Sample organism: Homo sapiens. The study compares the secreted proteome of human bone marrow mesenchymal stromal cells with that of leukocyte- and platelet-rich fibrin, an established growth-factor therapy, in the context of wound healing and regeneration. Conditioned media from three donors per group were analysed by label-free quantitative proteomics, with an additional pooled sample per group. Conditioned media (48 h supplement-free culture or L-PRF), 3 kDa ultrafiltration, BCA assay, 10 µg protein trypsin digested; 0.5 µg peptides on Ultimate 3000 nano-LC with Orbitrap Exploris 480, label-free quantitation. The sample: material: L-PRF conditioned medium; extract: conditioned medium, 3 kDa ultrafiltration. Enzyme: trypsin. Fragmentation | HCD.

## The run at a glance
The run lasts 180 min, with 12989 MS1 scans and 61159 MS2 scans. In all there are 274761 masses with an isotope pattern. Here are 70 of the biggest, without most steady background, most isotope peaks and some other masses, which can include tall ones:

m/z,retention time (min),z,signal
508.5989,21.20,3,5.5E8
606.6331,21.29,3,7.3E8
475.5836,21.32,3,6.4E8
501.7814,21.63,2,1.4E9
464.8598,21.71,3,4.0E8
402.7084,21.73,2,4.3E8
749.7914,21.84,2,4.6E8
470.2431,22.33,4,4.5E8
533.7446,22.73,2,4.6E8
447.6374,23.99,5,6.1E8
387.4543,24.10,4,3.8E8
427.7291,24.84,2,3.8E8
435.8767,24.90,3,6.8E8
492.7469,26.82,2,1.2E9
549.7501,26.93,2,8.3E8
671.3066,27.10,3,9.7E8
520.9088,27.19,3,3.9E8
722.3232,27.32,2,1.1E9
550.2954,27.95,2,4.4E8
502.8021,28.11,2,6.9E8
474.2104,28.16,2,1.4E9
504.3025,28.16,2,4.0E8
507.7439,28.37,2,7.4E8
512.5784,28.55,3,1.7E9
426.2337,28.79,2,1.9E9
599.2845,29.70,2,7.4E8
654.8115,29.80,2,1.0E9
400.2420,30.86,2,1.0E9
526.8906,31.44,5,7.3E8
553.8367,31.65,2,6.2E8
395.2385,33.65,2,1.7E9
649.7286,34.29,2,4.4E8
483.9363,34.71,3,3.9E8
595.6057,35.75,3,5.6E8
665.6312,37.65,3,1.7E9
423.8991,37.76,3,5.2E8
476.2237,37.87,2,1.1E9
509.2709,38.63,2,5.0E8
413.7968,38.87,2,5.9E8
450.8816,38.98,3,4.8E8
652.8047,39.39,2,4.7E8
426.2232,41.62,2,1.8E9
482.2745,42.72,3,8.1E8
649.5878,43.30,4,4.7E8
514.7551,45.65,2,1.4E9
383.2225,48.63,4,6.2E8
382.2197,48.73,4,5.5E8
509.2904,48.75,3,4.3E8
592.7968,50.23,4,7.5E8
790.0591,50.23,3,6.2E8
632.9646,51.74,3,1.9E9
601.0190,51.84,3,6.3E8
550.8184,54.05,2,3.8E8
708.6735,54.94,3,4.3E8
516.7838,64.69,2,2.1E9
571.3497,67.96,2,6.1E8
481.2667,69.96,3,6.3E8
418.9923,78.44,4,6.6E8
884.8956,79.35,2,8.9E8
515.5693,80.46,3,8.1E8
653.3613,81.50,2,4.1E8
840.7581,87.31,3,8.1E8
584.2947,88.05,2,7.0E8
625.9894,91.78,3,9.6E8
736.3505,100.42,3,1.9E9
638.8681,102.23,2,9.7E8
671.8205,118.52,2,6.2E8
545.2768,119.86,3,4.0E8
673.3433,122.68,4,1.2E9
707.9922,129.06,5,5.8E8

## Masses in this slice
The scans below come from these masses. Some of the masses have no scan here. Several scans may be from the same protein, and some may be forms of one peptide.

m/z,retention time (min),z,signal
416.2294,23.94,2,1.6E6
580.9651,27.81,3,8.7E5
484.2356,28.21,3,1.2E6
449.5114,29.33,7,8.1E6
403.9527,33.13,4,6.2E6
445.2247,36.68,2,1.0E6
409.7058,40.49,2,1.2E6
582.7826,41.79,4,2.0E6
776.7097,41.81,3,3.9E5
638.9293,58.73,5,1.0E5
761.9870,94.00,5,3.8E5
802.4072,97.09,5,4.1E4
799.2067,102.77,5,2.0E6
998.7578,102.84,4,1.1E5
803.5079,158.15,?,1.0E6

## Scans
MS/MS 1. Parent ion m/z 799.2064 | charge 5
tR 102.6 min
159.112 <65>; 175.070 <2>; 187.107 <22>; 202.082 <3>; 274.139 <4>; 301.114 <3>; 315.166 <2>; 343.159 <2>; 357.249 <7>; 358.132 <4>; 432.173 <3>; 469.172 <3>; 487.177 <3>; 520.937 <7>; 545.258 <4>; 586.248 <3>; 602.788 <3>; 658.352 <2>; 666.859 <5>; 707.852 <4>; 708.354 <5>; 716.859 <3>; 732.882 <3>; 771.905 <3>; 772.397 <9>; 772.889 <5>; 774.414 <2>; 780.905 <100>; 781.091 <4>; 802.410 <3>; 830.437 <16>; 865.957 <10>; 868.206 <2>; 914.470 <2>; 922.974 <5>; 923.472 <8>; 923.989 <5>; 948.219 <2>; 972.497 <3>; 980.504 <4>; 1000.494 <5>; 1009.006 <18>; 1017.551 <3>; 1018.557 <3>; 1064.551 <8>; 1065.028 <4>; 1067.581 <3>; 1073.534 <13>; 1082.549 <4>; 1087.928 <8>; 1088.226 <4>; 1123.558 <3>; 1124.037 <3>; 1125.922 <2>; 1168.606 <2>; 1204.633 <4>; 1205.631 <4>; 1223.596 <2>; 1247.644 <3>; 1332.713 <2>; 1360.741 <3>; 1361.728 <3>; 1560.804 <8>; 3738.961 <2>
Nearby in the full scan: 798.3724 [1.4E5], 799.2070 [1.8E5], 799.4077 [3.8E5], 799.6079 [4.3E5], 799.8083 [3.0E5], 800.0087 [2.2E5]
Marked peaks:
mz,ion
780.905,y13++
159.112,a2
187.107,b2
1009.006,y18++
830.437,y14++
1073.534,y19++
865.957,y15++
772.397,y13-NH3++
1560.804,y13
923.472,y16++ iso1
357.249,y3
520.937,y13+++
1000.494,y18-NH3++
922.974,y16++
708.354,b13-H2O++
923.989,b17++
666.859,y11++
1065.028,y19-NH3++
274.139,b3
358.132,int GDNA
980.504,y17++
1205.631,y10 iso1
1204.633,y10
771.905,y13-H2O++
432.173,int SSEQ
202.082,int SN
1067.581,y9
972.497,y26+++
301.114,int DNA
175.070,int SS
658.352,y11-NH3++
315.166,int LSN
1223.596,y22++
1332.713,y11
914.470,y16-NH3++
343.159,b4-H2O
Call: SVSSEQLAQFRSLLSNVEGDNAVPMQHNNRPTQPLK
Assignment confidence: strong
Lower-ranked matches: none found

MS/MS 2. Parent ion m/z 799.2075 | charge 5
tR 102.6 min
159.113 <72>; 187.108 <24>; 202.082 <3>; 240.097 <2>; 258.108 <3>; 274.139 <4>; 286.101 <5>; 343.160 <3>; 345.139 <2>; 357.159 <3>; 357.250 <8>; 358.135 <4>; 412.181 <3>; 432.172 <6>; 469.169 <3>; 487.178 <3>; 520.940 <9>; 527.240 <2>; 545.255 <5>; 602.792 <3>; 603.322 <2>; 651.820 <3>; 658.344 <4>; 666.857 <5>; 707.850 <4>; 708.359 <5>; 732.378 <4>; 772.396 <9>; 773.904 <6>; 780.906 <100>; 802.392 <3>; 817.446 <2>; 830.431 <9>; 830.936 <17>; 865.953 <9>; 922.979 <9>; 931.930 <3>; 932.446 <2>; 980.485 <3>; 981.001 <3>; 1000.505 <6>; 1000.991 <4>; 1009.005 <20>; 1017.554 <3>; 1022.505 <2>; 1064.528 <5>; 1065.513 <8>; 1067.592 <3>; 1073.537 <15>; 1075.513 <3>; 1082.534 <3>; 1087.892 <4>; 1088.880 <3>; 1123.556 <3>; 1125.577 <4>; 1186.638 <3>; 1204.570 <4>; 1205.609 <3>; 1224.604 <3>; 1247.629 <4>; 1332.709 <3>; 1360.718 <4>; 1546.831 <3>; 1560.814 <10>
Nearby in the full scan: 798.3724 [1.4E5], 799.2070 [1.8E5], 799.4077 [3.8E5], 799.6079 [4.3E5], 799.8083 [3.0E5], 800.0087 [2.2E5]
Same precursor as scan 1 and at about the same time. The peaks in common include scan 1's y13++, y13+++, y14++, y15++, y16++, y17++, y18++ and y19++.
Marked peaks:
mz,ion
780.906,y13++
159.113,a2
187.108,b2
1009.005,y18++
1073.537,y19++
1560.814,y13
772.396,y13-NH3++
865.953,y15++
520.940,y13+++
922.979,y16++
830.431,y14++
1065.513,b20-H2O++
357.250,y3
1000.505,y18-NH3++
432.172,int SSEQ
773.904,b14++
1064.528,y19-H2O++
708.359,b13-H2O++
666.857,y11++
732.378,y12++
1125.577,y30+++
1087.892,y29+++
358.135,int GDNA
274.139,b3
658.344,y11-NH3++
651.820,b12-H2O++
357.159,int PMQ
1332.709,y11
343.160,b4-H2O
1067.592,y9
258.108,int EQ
202.082,int SN
980.485,y17++
1546.831,b14
1186.638,y10-H2O
802.392,b8
240.097,int EQ-H2O
345.139,int SEQ
Call: SVSSEQLAQFRSLLSNVEGDNAVPMQHNNRPTQPLK
Assignment confidence: very strong
Lower-ranked matches: none found

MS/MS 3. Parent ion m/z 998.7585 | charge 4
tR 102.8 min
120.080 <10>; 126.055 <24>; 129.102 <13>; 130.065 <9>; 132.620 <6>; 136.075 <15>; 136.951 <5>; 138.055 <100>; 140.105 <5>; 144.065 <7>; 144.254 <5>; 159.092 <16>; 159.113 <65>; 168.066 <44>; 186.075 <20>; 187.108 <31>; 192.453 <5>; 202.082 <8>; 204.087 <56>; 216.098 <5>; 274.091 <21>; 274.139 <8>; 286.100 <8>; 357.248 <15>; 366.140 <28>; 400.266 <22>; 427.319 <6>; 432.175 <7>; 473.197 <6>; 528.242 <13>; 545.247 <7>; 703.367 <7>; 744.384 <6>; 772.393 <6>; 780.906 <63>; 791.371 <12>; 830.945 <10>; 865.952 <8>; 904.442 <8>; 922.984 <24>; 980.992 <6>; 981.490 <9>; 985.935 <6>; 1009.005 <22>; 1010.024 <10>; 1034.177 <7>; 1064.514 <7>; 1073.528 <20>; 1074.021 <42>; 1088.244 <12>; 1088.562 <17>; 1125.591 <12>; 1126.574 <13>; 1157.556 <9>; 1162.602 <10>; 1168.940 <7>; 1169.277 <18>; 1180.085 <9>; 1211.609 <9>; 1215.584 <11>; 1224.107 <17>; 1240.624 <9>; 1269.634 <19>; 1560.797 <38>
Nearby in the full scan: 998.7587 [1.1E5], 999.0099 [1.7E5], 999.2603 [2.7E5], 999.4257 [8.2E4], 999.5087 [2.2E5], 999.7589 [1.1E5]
The same neutral mass as scan 2, in a different charge state and at about the same time. Recurring here: that scan's y3, y13, y13++, y15++, y16++, y18++, y19++ and y30+++.
Marked peaks:
mz,ion
159.113,a2
780.906,y13++
1074.021,y19++ iso1
1560.797,y13
187.108,b2
922.984,y16++
1009.005,y18++
1073.528,y19++
357.248,y3
129.102,y1-H2O
1125.591,y30+++
120.080,imm(F)
1180.085,y21++
865.952,y15++
274.139,b3
432.175,int SSEQ
1064.514,y19-H2O++
772.393,y13-NH3++
Call: SVSSEQLAQFRSLLSNVEGDNAVPMQHNNRPTQPLK
Assignment confidence: strong
Lower-ranked matches: none found

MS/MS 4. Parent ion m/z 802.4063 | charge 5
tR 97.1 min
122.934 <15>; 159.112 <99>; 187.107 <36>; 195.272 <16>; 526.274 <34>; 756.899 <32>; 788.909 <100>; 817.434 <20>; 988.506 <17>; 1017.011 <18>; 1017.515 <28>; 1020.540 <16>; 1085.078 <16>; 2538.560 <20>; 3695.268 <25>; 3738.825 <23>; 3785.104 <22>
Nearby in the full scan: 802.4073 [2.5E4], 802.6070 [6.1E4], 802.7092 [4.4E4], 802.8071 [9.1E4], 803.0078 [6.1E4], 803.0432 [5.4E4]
Marked peaks:
mz,ion
788.909,y13++
159.112,a2
187.107,b2
526.274,y13+++
1017.515,b19++ iso1
817.434,b15++
1017.011,b19++
988.506,b18++
Call: SVSSEQLAQFRSLLSNVEGDNAVPM[+15.9949]QHNNRPTQPLK
Assignment confidence: weak
Lower-ranked matches: none found

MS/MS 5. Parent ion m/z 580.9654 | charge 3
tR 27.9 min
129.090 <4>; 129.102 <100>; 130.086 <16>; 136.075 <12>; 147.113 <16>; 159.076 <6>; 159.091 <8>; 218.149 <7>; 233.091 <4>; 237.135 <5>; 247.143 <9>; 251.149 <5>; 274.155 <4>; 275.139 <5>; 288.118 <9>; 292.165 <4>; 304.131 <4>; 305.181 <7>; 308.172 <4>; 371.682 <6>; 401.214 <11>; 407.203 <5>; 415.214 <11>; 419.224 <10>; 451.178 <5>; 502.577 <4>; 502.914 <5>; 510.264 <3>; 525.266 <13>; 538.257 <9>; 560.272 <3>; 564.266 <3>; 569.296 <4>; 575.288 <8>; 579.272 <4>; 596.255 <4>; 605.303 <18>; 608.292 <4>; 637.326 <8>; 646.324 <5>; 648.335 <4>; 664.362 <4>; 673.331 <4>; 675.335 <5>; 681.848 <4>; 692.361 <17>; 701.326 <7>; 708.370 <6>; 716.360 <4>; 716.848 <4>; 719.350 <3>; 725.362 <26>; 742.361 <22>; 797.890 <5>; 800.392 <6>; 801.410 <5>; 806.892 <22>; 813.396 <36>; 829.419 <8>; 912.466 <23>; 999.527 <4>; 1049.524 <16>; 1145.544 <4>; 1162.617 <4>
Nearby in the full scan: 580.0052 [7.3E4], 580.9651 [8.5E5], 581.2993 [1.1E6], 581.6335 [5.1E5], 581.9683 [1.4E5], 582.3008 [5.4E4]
Marked peaks:
mz,ion
129.102,y1-H2O
813.396,y7
725.362,y13++
912.466,y8
742.361,y6
806.892,y14++
605.303,y5
692.361,b6
147.113,y1
1049.524,y9
130.086,y1-NH3
525.266,y9++
136.075,imm(Y)
415.214,b7++
401.214,y4-H2O
419.224,y4
288.118,int SAE
159.091,imm(W)
575.288,parent-NH3+++
637.326,y11-H2O++
829.419,b7
305.181,y3
218.149,y2
371.682,y6++
159.076,int SA
407.203,y7++
675.335,b6-NH3
251.149,int LH
275.139,b2-NH3
237.135,int HV
451.178,int YSAE
646.324,y11++
797.890,b14++
673.331,y12-NH3++
1162.617,y10
681.848,y12++
999.527,b9
716.848,y13-NH3++
308.172,int HVA
292.165,b2
664.362,a6
579.272,b5
716.360,y13-H2O++
274.155,b2-H2O
Call: KYSAELHVAHWNSAK
Assignment confidence: very strong
Lower-ranked matches: none found

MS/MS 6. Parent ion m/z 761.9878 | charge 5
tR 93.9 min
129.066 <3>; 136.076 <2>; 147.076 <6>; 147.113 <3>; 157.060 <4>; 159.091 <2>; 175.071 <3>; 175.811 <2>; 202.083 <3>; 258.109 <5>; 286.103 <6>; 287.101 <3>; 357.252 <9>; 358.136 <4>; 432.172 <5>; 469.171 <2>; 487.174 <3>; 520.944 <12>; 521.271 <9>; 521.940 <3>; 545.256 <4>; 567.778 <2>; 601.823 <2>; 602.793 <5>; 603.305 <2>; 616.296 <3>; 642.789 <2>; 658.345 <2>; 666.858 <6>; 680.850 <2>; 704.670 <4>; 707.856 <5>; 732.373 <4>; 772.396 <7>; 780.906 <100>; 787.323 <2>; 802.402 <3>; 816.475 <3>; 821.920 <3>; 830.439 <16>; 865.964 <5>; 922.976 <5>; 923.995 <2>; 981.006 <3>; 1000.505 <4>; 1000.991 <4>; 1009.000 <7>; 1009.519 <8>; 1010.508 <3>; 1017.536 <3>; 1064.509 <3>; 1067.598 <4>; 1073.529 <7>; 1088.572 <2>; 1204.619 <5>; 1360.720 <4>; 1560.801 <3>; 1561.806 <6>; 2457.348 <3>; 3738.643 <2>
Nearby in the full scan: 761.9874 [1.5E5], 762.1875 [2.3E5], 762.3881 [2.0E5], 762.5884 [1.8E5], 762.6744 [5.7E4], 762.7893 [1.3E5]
Against scan 1, the neutral mass is about 186.09 Da lighter. Recurring here: that scan's y13, y13++, y13+++, y14++, y15++, y16++, y18++ and y19++.
Marked peaks:
mz,ion
780.906,y13++
830.439,y14++
520.944,y13+++
357.252,y3
772.396,b14-H2O++
1073.529,y19++
1009.000,y18++
666.858,y11++
1561.806,b14
147.076,a2
286.103,b3-H2O
865.964,y15++
922.976,y16++
258.109,int EQ
432.172,b4
358.136,int GDNA
1000.505,y18-NH3++
732.373,y12++
157.060,b2-H2O
1360.720,b12
1067.598,y9
545.256,b5
1064.509,y19-H2O++
175.071,b2
202.083,int SN
616.296,b6
1560.801,y13
287.101,int GDN
821.920,b15-H2O++
147.113,y1
567.778,b10++
658.345,y11-NH3++
Call: SSEQLAQFRSLLSNVEGDNAVPMQHNNRPTQPLK
Assignment confidence: very strong
Lower-ranked matches: none found

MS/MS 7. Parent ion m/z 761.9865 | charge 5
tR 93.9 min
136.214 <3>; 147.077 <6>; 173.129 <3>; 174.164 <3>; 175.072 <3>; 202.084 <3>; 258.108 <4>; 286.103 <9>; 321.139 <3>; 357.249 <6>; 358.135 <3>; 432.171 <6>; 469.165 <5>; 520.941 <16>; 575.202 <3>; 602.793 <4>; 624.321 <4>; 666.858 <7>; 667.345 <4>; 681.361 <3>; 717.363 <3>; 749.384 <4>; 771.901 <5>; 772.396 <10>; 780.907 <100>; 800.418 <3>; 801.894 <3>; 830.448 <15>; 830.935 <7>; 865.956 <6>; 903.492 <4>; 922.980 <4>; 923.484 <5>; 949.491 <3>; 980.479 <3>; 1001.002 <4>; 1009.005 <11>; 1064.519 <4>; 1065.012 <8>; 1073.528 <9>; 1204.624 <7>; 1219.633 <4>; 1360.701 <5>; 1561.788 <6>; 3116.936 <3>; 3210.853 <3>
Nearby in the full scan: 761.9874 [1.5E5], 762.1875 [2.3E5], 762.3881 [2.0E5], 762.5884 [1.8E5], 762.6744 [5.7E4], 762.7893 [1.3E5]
The same precursor as scan 6 and at about the same time. Shared peaks include that scan's y11++, y13++, y13+++, y14++, y15++, y16++, y18++ and y19++.
Marked peaks:
mz,ion
780.907,y13++
520.941,y13+++
830.448,y14++
1009.005,y18++
772.396,b14-H2O++
1073.528,y19++
286.103,b3-H2O
1065.012,b20-H2O++
666.858,y11++
830.935,b15++
357.249,y3
147.077,a2
865.956,y15++
1561.788,b14
432.171,b4
771.901,y13-H2O++
923.484,y16++ iso1
624.321,b11++
1064.519,y19-H2O++
922.980,y16++
258.108,int EQ
358.135,int GDNA
980.479,y17++
175.072,b2
Call: SSEQLAQFRSLLSNVEGDNAVPMQHNNRPTQPLK
Assignment confidence: strong
Lower-ranked matches: none found

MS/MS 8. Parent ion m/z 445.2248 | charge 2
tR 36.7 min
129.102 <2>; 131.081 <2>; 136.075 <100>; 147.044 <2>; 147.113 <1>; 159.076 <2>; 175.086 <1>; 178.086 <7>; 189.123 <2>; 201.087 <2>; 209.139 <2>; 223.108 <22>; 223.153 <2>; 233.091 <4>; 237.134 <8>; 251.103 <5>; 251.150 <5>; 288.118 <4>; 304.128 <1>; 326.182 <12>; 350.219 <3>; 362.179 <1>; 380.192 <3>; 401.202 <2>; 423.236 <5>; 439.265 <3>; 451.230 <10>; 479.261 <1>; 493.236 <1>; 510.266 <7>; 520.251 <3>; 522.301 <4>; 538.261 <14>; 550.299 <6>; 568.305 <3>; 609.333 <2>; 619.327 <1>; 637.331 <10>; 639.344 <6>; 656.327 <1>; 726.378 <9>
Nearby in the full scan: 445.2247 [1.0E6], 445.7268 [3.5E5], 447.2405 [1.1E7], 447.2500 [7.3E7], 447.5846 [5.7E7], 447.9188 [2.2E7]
Marked peaks:
mz,ion
136.075,imm(Y)
223.108,a2
326.182,y3
451.230,int AELH
726.378,y7
237.134,int HV
550.299,y5-H2O
639.344,y6
251.150,int LH
251.103,b2
288.118,int SAE
233.091,b2-H2O
350.219,int LHV
439.265,y4
568.305,y5
380.192,int ELH
159.076,int SA
189.123,y2
209.139,int HV-CO
201.087,int AE
401.202,int SAEL
131.081,int SA-CO
223.153,int LH-CO
479.261,int ELHV
362.179,int ELH-H2O
304.128,b3-H2O
Call: YSAELHVA
Assignment confidence: very strong
Lower-ranked matches: none found

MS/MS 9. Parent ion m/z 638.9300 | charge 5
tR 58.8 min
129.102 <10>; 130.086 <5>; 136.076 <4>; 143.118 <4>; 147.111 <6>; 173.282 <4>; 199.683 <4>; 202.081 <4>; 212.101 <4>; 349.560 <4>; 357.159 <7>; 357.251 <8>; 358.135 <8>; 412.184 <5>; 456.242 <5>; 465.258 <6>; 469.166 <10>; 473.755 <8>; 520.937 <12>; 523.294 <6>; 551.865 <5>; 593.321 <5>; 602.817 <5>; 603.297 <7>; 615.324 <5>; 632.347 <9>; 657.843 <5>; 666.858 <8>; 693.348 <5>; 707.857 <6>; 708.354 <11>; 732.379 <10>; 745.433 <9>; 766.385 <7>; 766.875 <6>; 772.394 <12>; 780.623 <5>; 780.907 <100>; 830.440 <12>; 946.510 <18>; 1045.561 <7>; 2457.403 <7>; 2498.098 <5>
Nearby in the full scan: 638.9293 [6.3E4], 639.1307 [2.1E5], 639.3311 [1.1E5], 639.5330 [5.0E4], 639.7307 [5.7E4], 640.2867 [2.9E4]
Compared with scan 7, this peptide measures about 615.28 Da lighter. The peaks in common include scan 7's y3, y11++, y13++, y13+++ and y14++. Shifted by that mass, divided by the ion's charge: scan 7's b14 to 946.510 (b8 here), b15++ to 523.294 (b9++ here).
Marked peaks:
mz,ion
780.907,y13++
946.510,b8
830.440,y14++
772.394,y13-NH3++
520.937,y13+++
129.102,y1-H2O
732.379,y12++
745.433,b6
632.347,b5
358.135,int GDNA
666.858,y11++
357.251,y3
473.755,b8++
357.159,int PMQ
766.385,b14++
1045.561,b9
147.111,y1
523.294,b9++
657.843,y11-H2O++
615.324,b5-NH3
130.086,y1-NH3
202.081,int SN
Call: QFRSLLSNVEGDNAVPMQHNNRPTQPLK
Assignment confidence: strong
Lower-ranked matches: none found

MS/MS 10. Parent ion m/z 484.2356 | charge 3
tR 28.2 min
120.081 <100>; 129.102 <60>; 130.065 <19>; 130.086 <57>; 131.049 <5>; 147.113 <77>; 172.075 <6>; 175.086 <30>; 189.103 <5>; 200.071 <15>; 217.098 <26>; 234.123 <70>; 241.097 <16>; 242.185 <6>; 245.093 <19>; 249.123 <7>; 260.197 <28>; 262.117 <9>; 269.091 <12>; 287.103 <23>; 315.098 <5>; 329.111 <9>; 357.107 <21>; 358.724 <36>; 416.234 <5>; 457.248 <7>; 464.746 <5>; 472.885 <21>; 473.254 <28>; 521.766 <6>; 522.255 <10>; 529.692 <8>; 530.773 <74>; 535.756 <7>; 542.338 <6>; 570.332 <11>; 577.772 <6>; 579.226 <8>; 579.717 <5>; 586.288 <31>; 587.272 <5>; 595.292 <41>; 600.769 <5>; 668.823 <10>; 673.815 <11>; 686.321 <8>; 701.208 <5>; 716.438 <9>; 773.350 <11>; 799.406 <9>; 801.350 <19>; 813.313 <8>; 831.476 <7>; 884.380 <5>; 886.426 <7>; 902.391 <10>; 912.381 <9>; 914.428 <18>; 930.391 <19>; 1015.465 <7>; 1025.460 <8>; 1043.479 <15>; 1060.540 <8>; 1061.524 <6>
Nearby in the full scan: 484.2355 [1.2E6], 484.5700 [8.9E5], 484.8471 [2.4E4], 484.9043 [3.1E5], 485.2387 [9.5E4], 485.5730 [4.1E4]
Marked peaks:
mz,ion
120.081,imm(F)
147.113,y1
530.773,y9++
234.123,a2
129.102,y1-H2O
130.086,y1-NH3
595.292,y10++
358.724,y6++
586.288,y10-H2O++
260.197,y2
473.254,y8++
245.093,b2-NH3
668.823,y11++
522.255,y9-NH3++
716.438,y6
262.117,b2
1060.540,y9
457.248,int NRSV
831.476,y7
242.185,y2-H2O
521.766,y9-H2O++
416.234,y7++
464.746,y8-NH3++
Call: NFEDNDNRSVLK
Assignment confidence: very strong
Lower-ranked matches: none found

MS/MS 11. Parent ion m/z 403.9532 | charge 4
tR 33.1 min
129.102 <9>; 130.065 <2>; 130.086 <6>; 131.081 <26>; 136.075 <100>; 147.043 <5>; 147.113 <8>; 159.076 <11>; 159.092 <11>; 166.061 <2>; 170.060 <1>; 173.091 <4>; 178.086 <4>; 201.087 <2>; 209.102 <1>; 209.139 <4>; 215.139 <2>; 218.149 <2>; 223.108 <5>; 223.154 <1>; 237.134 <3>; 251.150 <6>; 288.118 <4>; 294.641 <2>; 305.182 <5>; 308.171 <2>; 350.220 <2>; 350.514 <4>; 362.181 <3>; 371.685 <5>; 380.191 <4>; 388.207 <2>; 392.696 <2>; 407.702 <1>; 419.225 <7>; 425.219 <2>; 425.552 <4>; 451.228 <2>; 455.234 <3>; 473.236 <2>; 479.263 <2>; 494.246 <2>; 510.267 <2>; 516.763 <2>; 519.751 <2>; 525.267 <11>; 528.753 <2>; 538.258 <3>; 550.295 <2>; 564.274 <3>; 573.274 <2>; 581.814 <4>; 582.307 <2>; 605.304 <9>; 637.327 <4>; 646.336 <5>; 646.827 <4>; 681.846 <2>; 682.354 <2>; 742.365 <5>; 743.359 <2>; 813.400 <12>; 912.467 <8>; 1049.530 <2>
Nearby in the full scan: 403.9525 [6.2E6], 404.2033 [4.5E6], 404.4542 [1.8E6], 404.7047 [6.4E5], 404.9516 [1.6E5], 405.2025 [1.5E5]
Compared with scan 5, the neutral mass is about 128.09 Da lighter. The peaks in common include scan 5's y6, y6++, y7, y8, y9, y9++, y11++ and y12++.
Marked peaks:
mz,ion
136.075,imm(Y)
131.081,int SA-CO
813.400,y7
159.076,int SA
525.267,y9++
159.092,imm(W)
129.102,y1-H2O
605.304,y5
147.113,y1
912.467,y8
419.225,y4
251.150,int LH
130.086,y1-NH3
646.336,y11++
223.108,a2
371.685,y6++
305.182,y3
742.365,y6
581.814,y10++
637.327,y11-H2O++
380.191,int ELH
173.091,int AE-CO
288.118,int SAE
350.514,y9+++
209.139,int HV-CO
362.181,int ELH-H2O
237.134,int HV
350.220,int LHV
201.087,int AE
294.641,y5-NH3++
451.228,int AELH
218.149,y2
308.171,int HVA
682.354,y12++ iso1
388.207,y10+++
681.846,y12++
479.263,int ELHV
1049.530,y9
209.102,int AH
223.154,int LH-CO
Call: YSAELHVAHWNSAK
Assignment confidence: very strong
Lower-ranked matches: none found

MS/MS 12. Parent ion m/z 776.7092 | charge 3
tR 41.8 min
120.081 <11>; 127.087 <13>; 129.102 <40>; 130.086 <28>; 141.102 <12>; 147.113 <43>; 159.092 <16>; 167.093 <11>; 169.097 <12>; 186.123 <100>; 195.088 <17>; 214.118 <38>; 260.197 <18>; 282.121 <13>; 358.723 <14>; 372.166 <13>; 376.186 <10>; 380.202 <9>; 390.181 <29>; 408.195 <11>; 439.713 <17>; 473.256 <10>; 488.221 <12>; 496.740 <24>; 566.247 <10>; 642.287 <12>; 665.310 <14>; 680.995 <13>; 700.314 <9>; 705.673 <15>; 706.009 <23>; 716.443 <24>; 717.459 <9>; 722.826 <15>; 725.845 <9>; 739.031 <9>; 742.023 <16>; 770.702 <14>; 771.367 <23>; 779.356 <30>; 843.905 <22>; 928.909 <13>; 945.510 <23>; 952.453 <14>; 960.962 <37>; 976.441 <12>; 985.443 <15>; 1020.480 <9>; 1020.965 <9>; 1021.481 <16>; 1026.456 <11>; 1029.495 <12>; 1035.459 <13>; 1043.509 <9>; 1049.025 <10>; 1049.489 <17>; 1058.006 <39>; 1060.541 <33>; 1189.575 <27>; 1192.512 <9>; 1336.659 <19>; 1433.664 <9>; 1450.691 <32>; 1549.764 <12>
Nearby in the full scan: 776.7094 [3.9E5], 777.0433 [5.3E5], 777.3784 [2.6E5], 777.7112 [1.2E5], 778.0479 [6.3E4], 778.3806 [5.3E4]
Relative to scan 10, the neutral mass is about 877.42 Da heavier. Recurring here: scan 10's y1, y2, y6, y6++, y8++ and y9.
Marked peaks:
mz,ion
186.123,a2
147.113,y1
129.102,y1-H2O
1058.006,y18++
214.118,b2
960.962,y16++
1060.541,y9
1450.691,y12
779.356,b7
390.181,b7++
130.086,y1-NH3
1189.575,y10
496.740,b9++
716.443,y6
945.510,y8
706.009,y18+++ iso1
843.905,y14++
1336.659,y11
260.197,y2
195.088,int GH
439.713,b8++
1049.489,y18-NH3++
705.673,y18+++
985.443,b17++
770.702,parent-H2O+++
358.723,y6++
952.453,y16-NH3++
282.121,int GHS
372.166,int HSF
488.221,b9-NH3++
1029.495,y17++
976.441,b17-H2O++
1549.764,y13
642.287,b6
120.081,imm(F)
1026.456,b18-NH3++
408.195,b4
167.093,int GH-CO
473.256,y8++
1020.965,y17-NH3++
380.202,a4
1043.509,y9-NH3
1433.664,y12-NH3
1020.480,y17-H2O++
725.845,y12++
Call: NVGHSFHVNFEDNDNRSVLK
Assignment confidence: very strong
Lower-ranked matches: none found

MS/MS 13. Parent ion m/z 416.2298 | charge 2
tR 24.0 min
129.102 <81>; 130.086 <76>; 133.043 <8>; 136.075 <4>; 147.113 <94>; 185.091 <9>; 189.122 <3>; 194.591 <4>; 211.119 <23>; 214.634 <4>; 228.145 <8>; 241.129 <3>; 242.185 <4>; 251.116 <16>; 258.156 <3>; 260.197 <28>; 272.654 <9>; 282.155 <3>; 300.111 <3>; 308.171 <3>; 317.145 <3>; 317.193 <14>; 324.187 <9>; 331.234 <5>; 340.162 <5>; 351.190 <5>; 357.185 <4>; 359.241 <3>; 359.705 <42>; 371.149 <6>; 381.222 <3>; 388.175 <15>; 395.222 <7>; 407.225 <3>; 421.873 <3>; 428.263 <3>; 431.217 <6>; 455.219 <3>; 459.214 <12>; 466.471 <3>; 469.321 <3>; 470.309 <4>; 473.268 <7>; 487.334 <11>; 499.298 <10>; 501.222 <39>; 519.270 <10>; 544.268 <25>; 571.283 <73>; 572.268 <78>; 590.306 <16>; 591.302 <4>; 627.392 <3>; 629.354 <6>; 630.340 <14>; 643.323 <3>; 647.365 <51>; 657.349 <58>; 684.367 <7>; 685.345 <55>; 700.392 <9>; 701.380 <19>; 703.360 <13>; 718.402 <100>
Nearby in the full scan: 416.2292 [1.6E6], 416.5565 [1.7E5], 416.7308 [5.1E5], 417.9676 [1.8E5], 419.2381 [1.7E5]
Marked peaks:
mz,ion
718.402,y6
147.113,y1
129.102,y1-H2O
130.086,y1-NH3
657.349,a6
685.345,b6
647.365,y5
359.705,y6++
501.222,b4
260.197,y2
701.380,y6-NH3
251.116,b4++
388.175,int AC[+57.0215]R
630.340,y5-NH3
459.214,int AC[+57.0215]RA
487.334,y4
185.091,b2
324.187,y5++
133.043,imm(C(cam))
228.145,int RA
351.190,y6-NH3++
331.234,y3
242.185,y2-H2O
470.309,y4-NH3
407.225,parent-H2O++
469.321,y4-H2O
Call: [+42.0106]-AAC[+57.0215]RALK
Assignment confidence: very strong
Lower-ranked matches: none found

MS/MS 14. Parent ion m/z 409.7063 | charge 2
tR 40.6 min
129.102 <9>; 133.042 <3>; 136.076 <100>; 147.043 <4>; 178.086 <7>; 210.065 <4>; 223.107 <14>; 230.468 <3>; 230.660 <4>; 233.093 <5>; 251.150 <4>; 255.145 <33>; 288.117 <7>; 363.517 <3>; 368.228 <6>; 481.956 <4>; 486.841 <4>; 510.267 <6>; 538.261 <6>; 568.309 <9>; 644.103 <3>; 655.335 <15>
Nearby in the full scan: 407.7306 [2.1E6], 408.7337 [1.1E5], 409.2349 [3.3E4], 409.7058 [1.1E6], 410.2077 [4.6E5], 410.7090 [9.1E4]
Compared with scan 8, the neutral mass is about 71.04 Da lighter. Moved by the same mass: that scan's y3 to 255.145 (y2 here), y4 to 368.228 (y3 here), y6 to 568.309 (y5 here), y7 to 655.335 (y6 here).
Marked peaks:
mz,ion
136.076,imm(Y)
255.145,y2
655.335,y6
223.107,a2
568.309,y5
288.117,int SAE
368.228,y3
233.093,b2-H2O
251.150,int LH
Call: YSAELHV
Assignment confidence: strong
Lower-ranked matches: none found

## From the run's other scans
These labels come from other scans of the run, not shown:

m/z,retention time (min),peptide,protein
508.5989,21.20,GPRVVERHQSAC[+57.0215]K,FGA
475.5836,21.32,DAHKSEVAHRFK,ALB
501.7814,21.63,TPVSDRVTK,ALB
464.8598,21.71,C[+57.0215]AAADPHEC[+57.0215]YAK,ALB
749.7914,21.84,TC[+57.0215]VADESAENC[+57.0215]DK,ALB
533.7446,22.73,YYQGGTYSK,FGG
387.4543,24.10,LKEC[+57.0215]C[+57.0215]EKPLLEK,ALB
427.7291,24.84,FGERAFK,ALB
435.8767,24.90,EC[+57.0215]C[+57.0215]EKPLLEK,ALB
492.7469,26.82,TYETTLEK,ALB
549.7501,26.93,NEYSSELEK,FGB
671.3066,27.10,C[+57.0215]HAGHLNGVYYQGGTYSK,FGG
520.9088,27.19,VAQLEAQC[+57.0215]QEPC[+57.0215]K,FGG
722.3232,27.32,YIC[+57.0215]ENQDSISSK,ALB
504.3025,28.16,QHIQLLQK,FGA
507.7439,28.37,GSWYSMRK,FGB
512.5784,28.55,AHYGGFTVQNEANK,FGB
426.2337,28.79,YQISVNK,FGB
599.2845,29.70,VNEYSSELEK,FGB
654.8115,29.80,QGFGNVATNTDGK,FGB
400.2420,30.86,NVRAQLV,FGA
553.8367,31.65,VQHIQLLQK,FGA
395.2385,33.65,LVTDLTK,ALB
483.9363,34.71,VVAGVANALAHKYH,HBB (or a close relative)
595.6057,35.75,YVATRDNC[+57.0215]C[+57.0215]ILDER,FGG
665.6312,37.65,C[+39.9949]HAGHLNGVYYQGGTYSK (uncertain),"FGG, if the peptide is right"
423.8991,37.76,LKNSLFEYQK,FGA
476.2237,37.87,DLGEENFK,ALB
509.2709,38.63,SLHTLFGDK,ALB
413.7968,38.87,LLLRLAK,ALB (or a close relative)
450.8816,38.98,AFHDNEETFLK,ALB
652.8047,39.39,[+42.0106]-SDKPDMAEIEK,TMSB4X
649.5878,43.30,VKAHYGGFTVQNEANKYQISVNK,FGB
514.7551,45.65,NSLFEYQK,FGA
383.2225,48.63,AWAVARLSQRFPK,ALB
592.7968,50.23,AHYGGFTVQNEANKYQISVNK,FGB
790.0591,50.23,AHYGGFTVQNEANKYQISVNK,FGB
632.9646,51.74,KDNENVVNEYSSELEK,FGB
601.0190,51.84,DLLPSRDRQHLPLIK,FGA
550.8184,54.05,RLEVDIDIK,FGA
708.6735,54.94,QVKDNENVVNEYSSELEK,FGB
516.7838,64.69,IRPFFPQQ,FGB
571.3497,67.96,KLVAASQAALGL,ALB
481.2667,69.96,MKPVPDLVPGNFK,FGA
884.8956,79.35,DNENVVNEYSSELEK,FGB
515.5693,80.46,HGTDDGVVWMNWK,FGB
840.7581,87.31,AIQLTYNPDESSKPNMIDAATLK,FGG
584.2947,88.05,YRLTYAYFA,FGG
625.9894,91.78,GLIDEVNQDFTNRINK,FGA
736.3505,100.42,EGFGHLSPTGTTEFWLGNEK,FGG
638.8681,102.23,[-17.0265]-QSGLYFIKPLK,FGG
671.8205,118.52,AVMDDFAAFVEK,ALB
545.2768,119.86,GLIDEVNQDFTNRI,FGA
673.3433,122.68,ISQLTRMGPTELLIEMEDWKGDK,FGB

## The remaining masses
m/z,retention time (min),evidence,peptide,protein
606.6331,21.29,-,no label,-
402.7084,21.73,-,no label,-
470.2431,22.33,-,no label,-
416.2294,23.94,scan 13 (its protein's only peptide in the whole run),[+42.0106]-AAC[+57.0215]RALK,HDHD2 (rests on one peptide)
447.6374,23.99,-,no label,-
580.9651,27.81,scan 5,KYSAELHVAHWNSAK,CA1
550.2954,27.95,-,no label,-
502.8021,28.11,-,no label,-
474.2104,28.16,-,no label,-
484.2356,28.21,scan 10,NFEDNDNRSVLK,CA1
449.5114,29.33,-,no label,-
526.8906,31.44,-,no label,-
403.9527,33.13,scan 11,YSAELHVAHWNSAK,CA1
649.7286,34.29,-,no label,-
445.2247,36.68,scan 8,YSAELHVA,CA1
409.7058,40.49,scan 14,YSAELHV,CA1
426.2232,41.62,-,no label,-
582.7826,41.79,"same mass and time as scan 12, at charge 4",NVGHSFHVNFEDNDNRSVLK,CA1
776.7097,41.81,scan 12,NVGHSFHVNFEDNDNRSVLK,CA1
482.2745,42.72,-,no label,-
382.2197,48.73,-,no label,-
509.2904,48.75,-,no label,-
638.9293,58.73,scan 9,QFRSLLSNVEGDNAVPMQHNNRPTQPLK,CA1
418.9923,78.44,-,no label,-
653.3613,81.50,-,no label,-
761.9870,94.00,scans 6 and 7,SSEQLAQFRSLLSNVEGDNAVPMQHNNRPTQPLK,CA1
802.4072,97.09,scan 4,SVSSEQLAQFRSLLSNVEGDNAVPM[+15.9949]QHNNRPTQPLK (only a guess),"CA1, if the peptide is right"
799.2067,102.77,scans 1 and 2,SVSSEQLAQFRSLLSNVEGDNAVPMQHNNRPTQPLK,CA1
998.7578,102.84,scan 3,SVSSEQLAQFRSLLSNVEGDNAVPMQHNNRPTQPLK,CA1
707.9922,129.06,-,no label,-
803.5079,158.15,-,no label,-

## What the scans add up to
- Scans 1, 2, 3, 5, 6, 7, 8, 9, 10, 11, 12 and 14: 9 peptides of Carbonic anhydrase 1 (CA1, P00915). These scans cover residues 62-81, 114-128 and 218-253 of its 261 residues. Scan 4 may belong here too.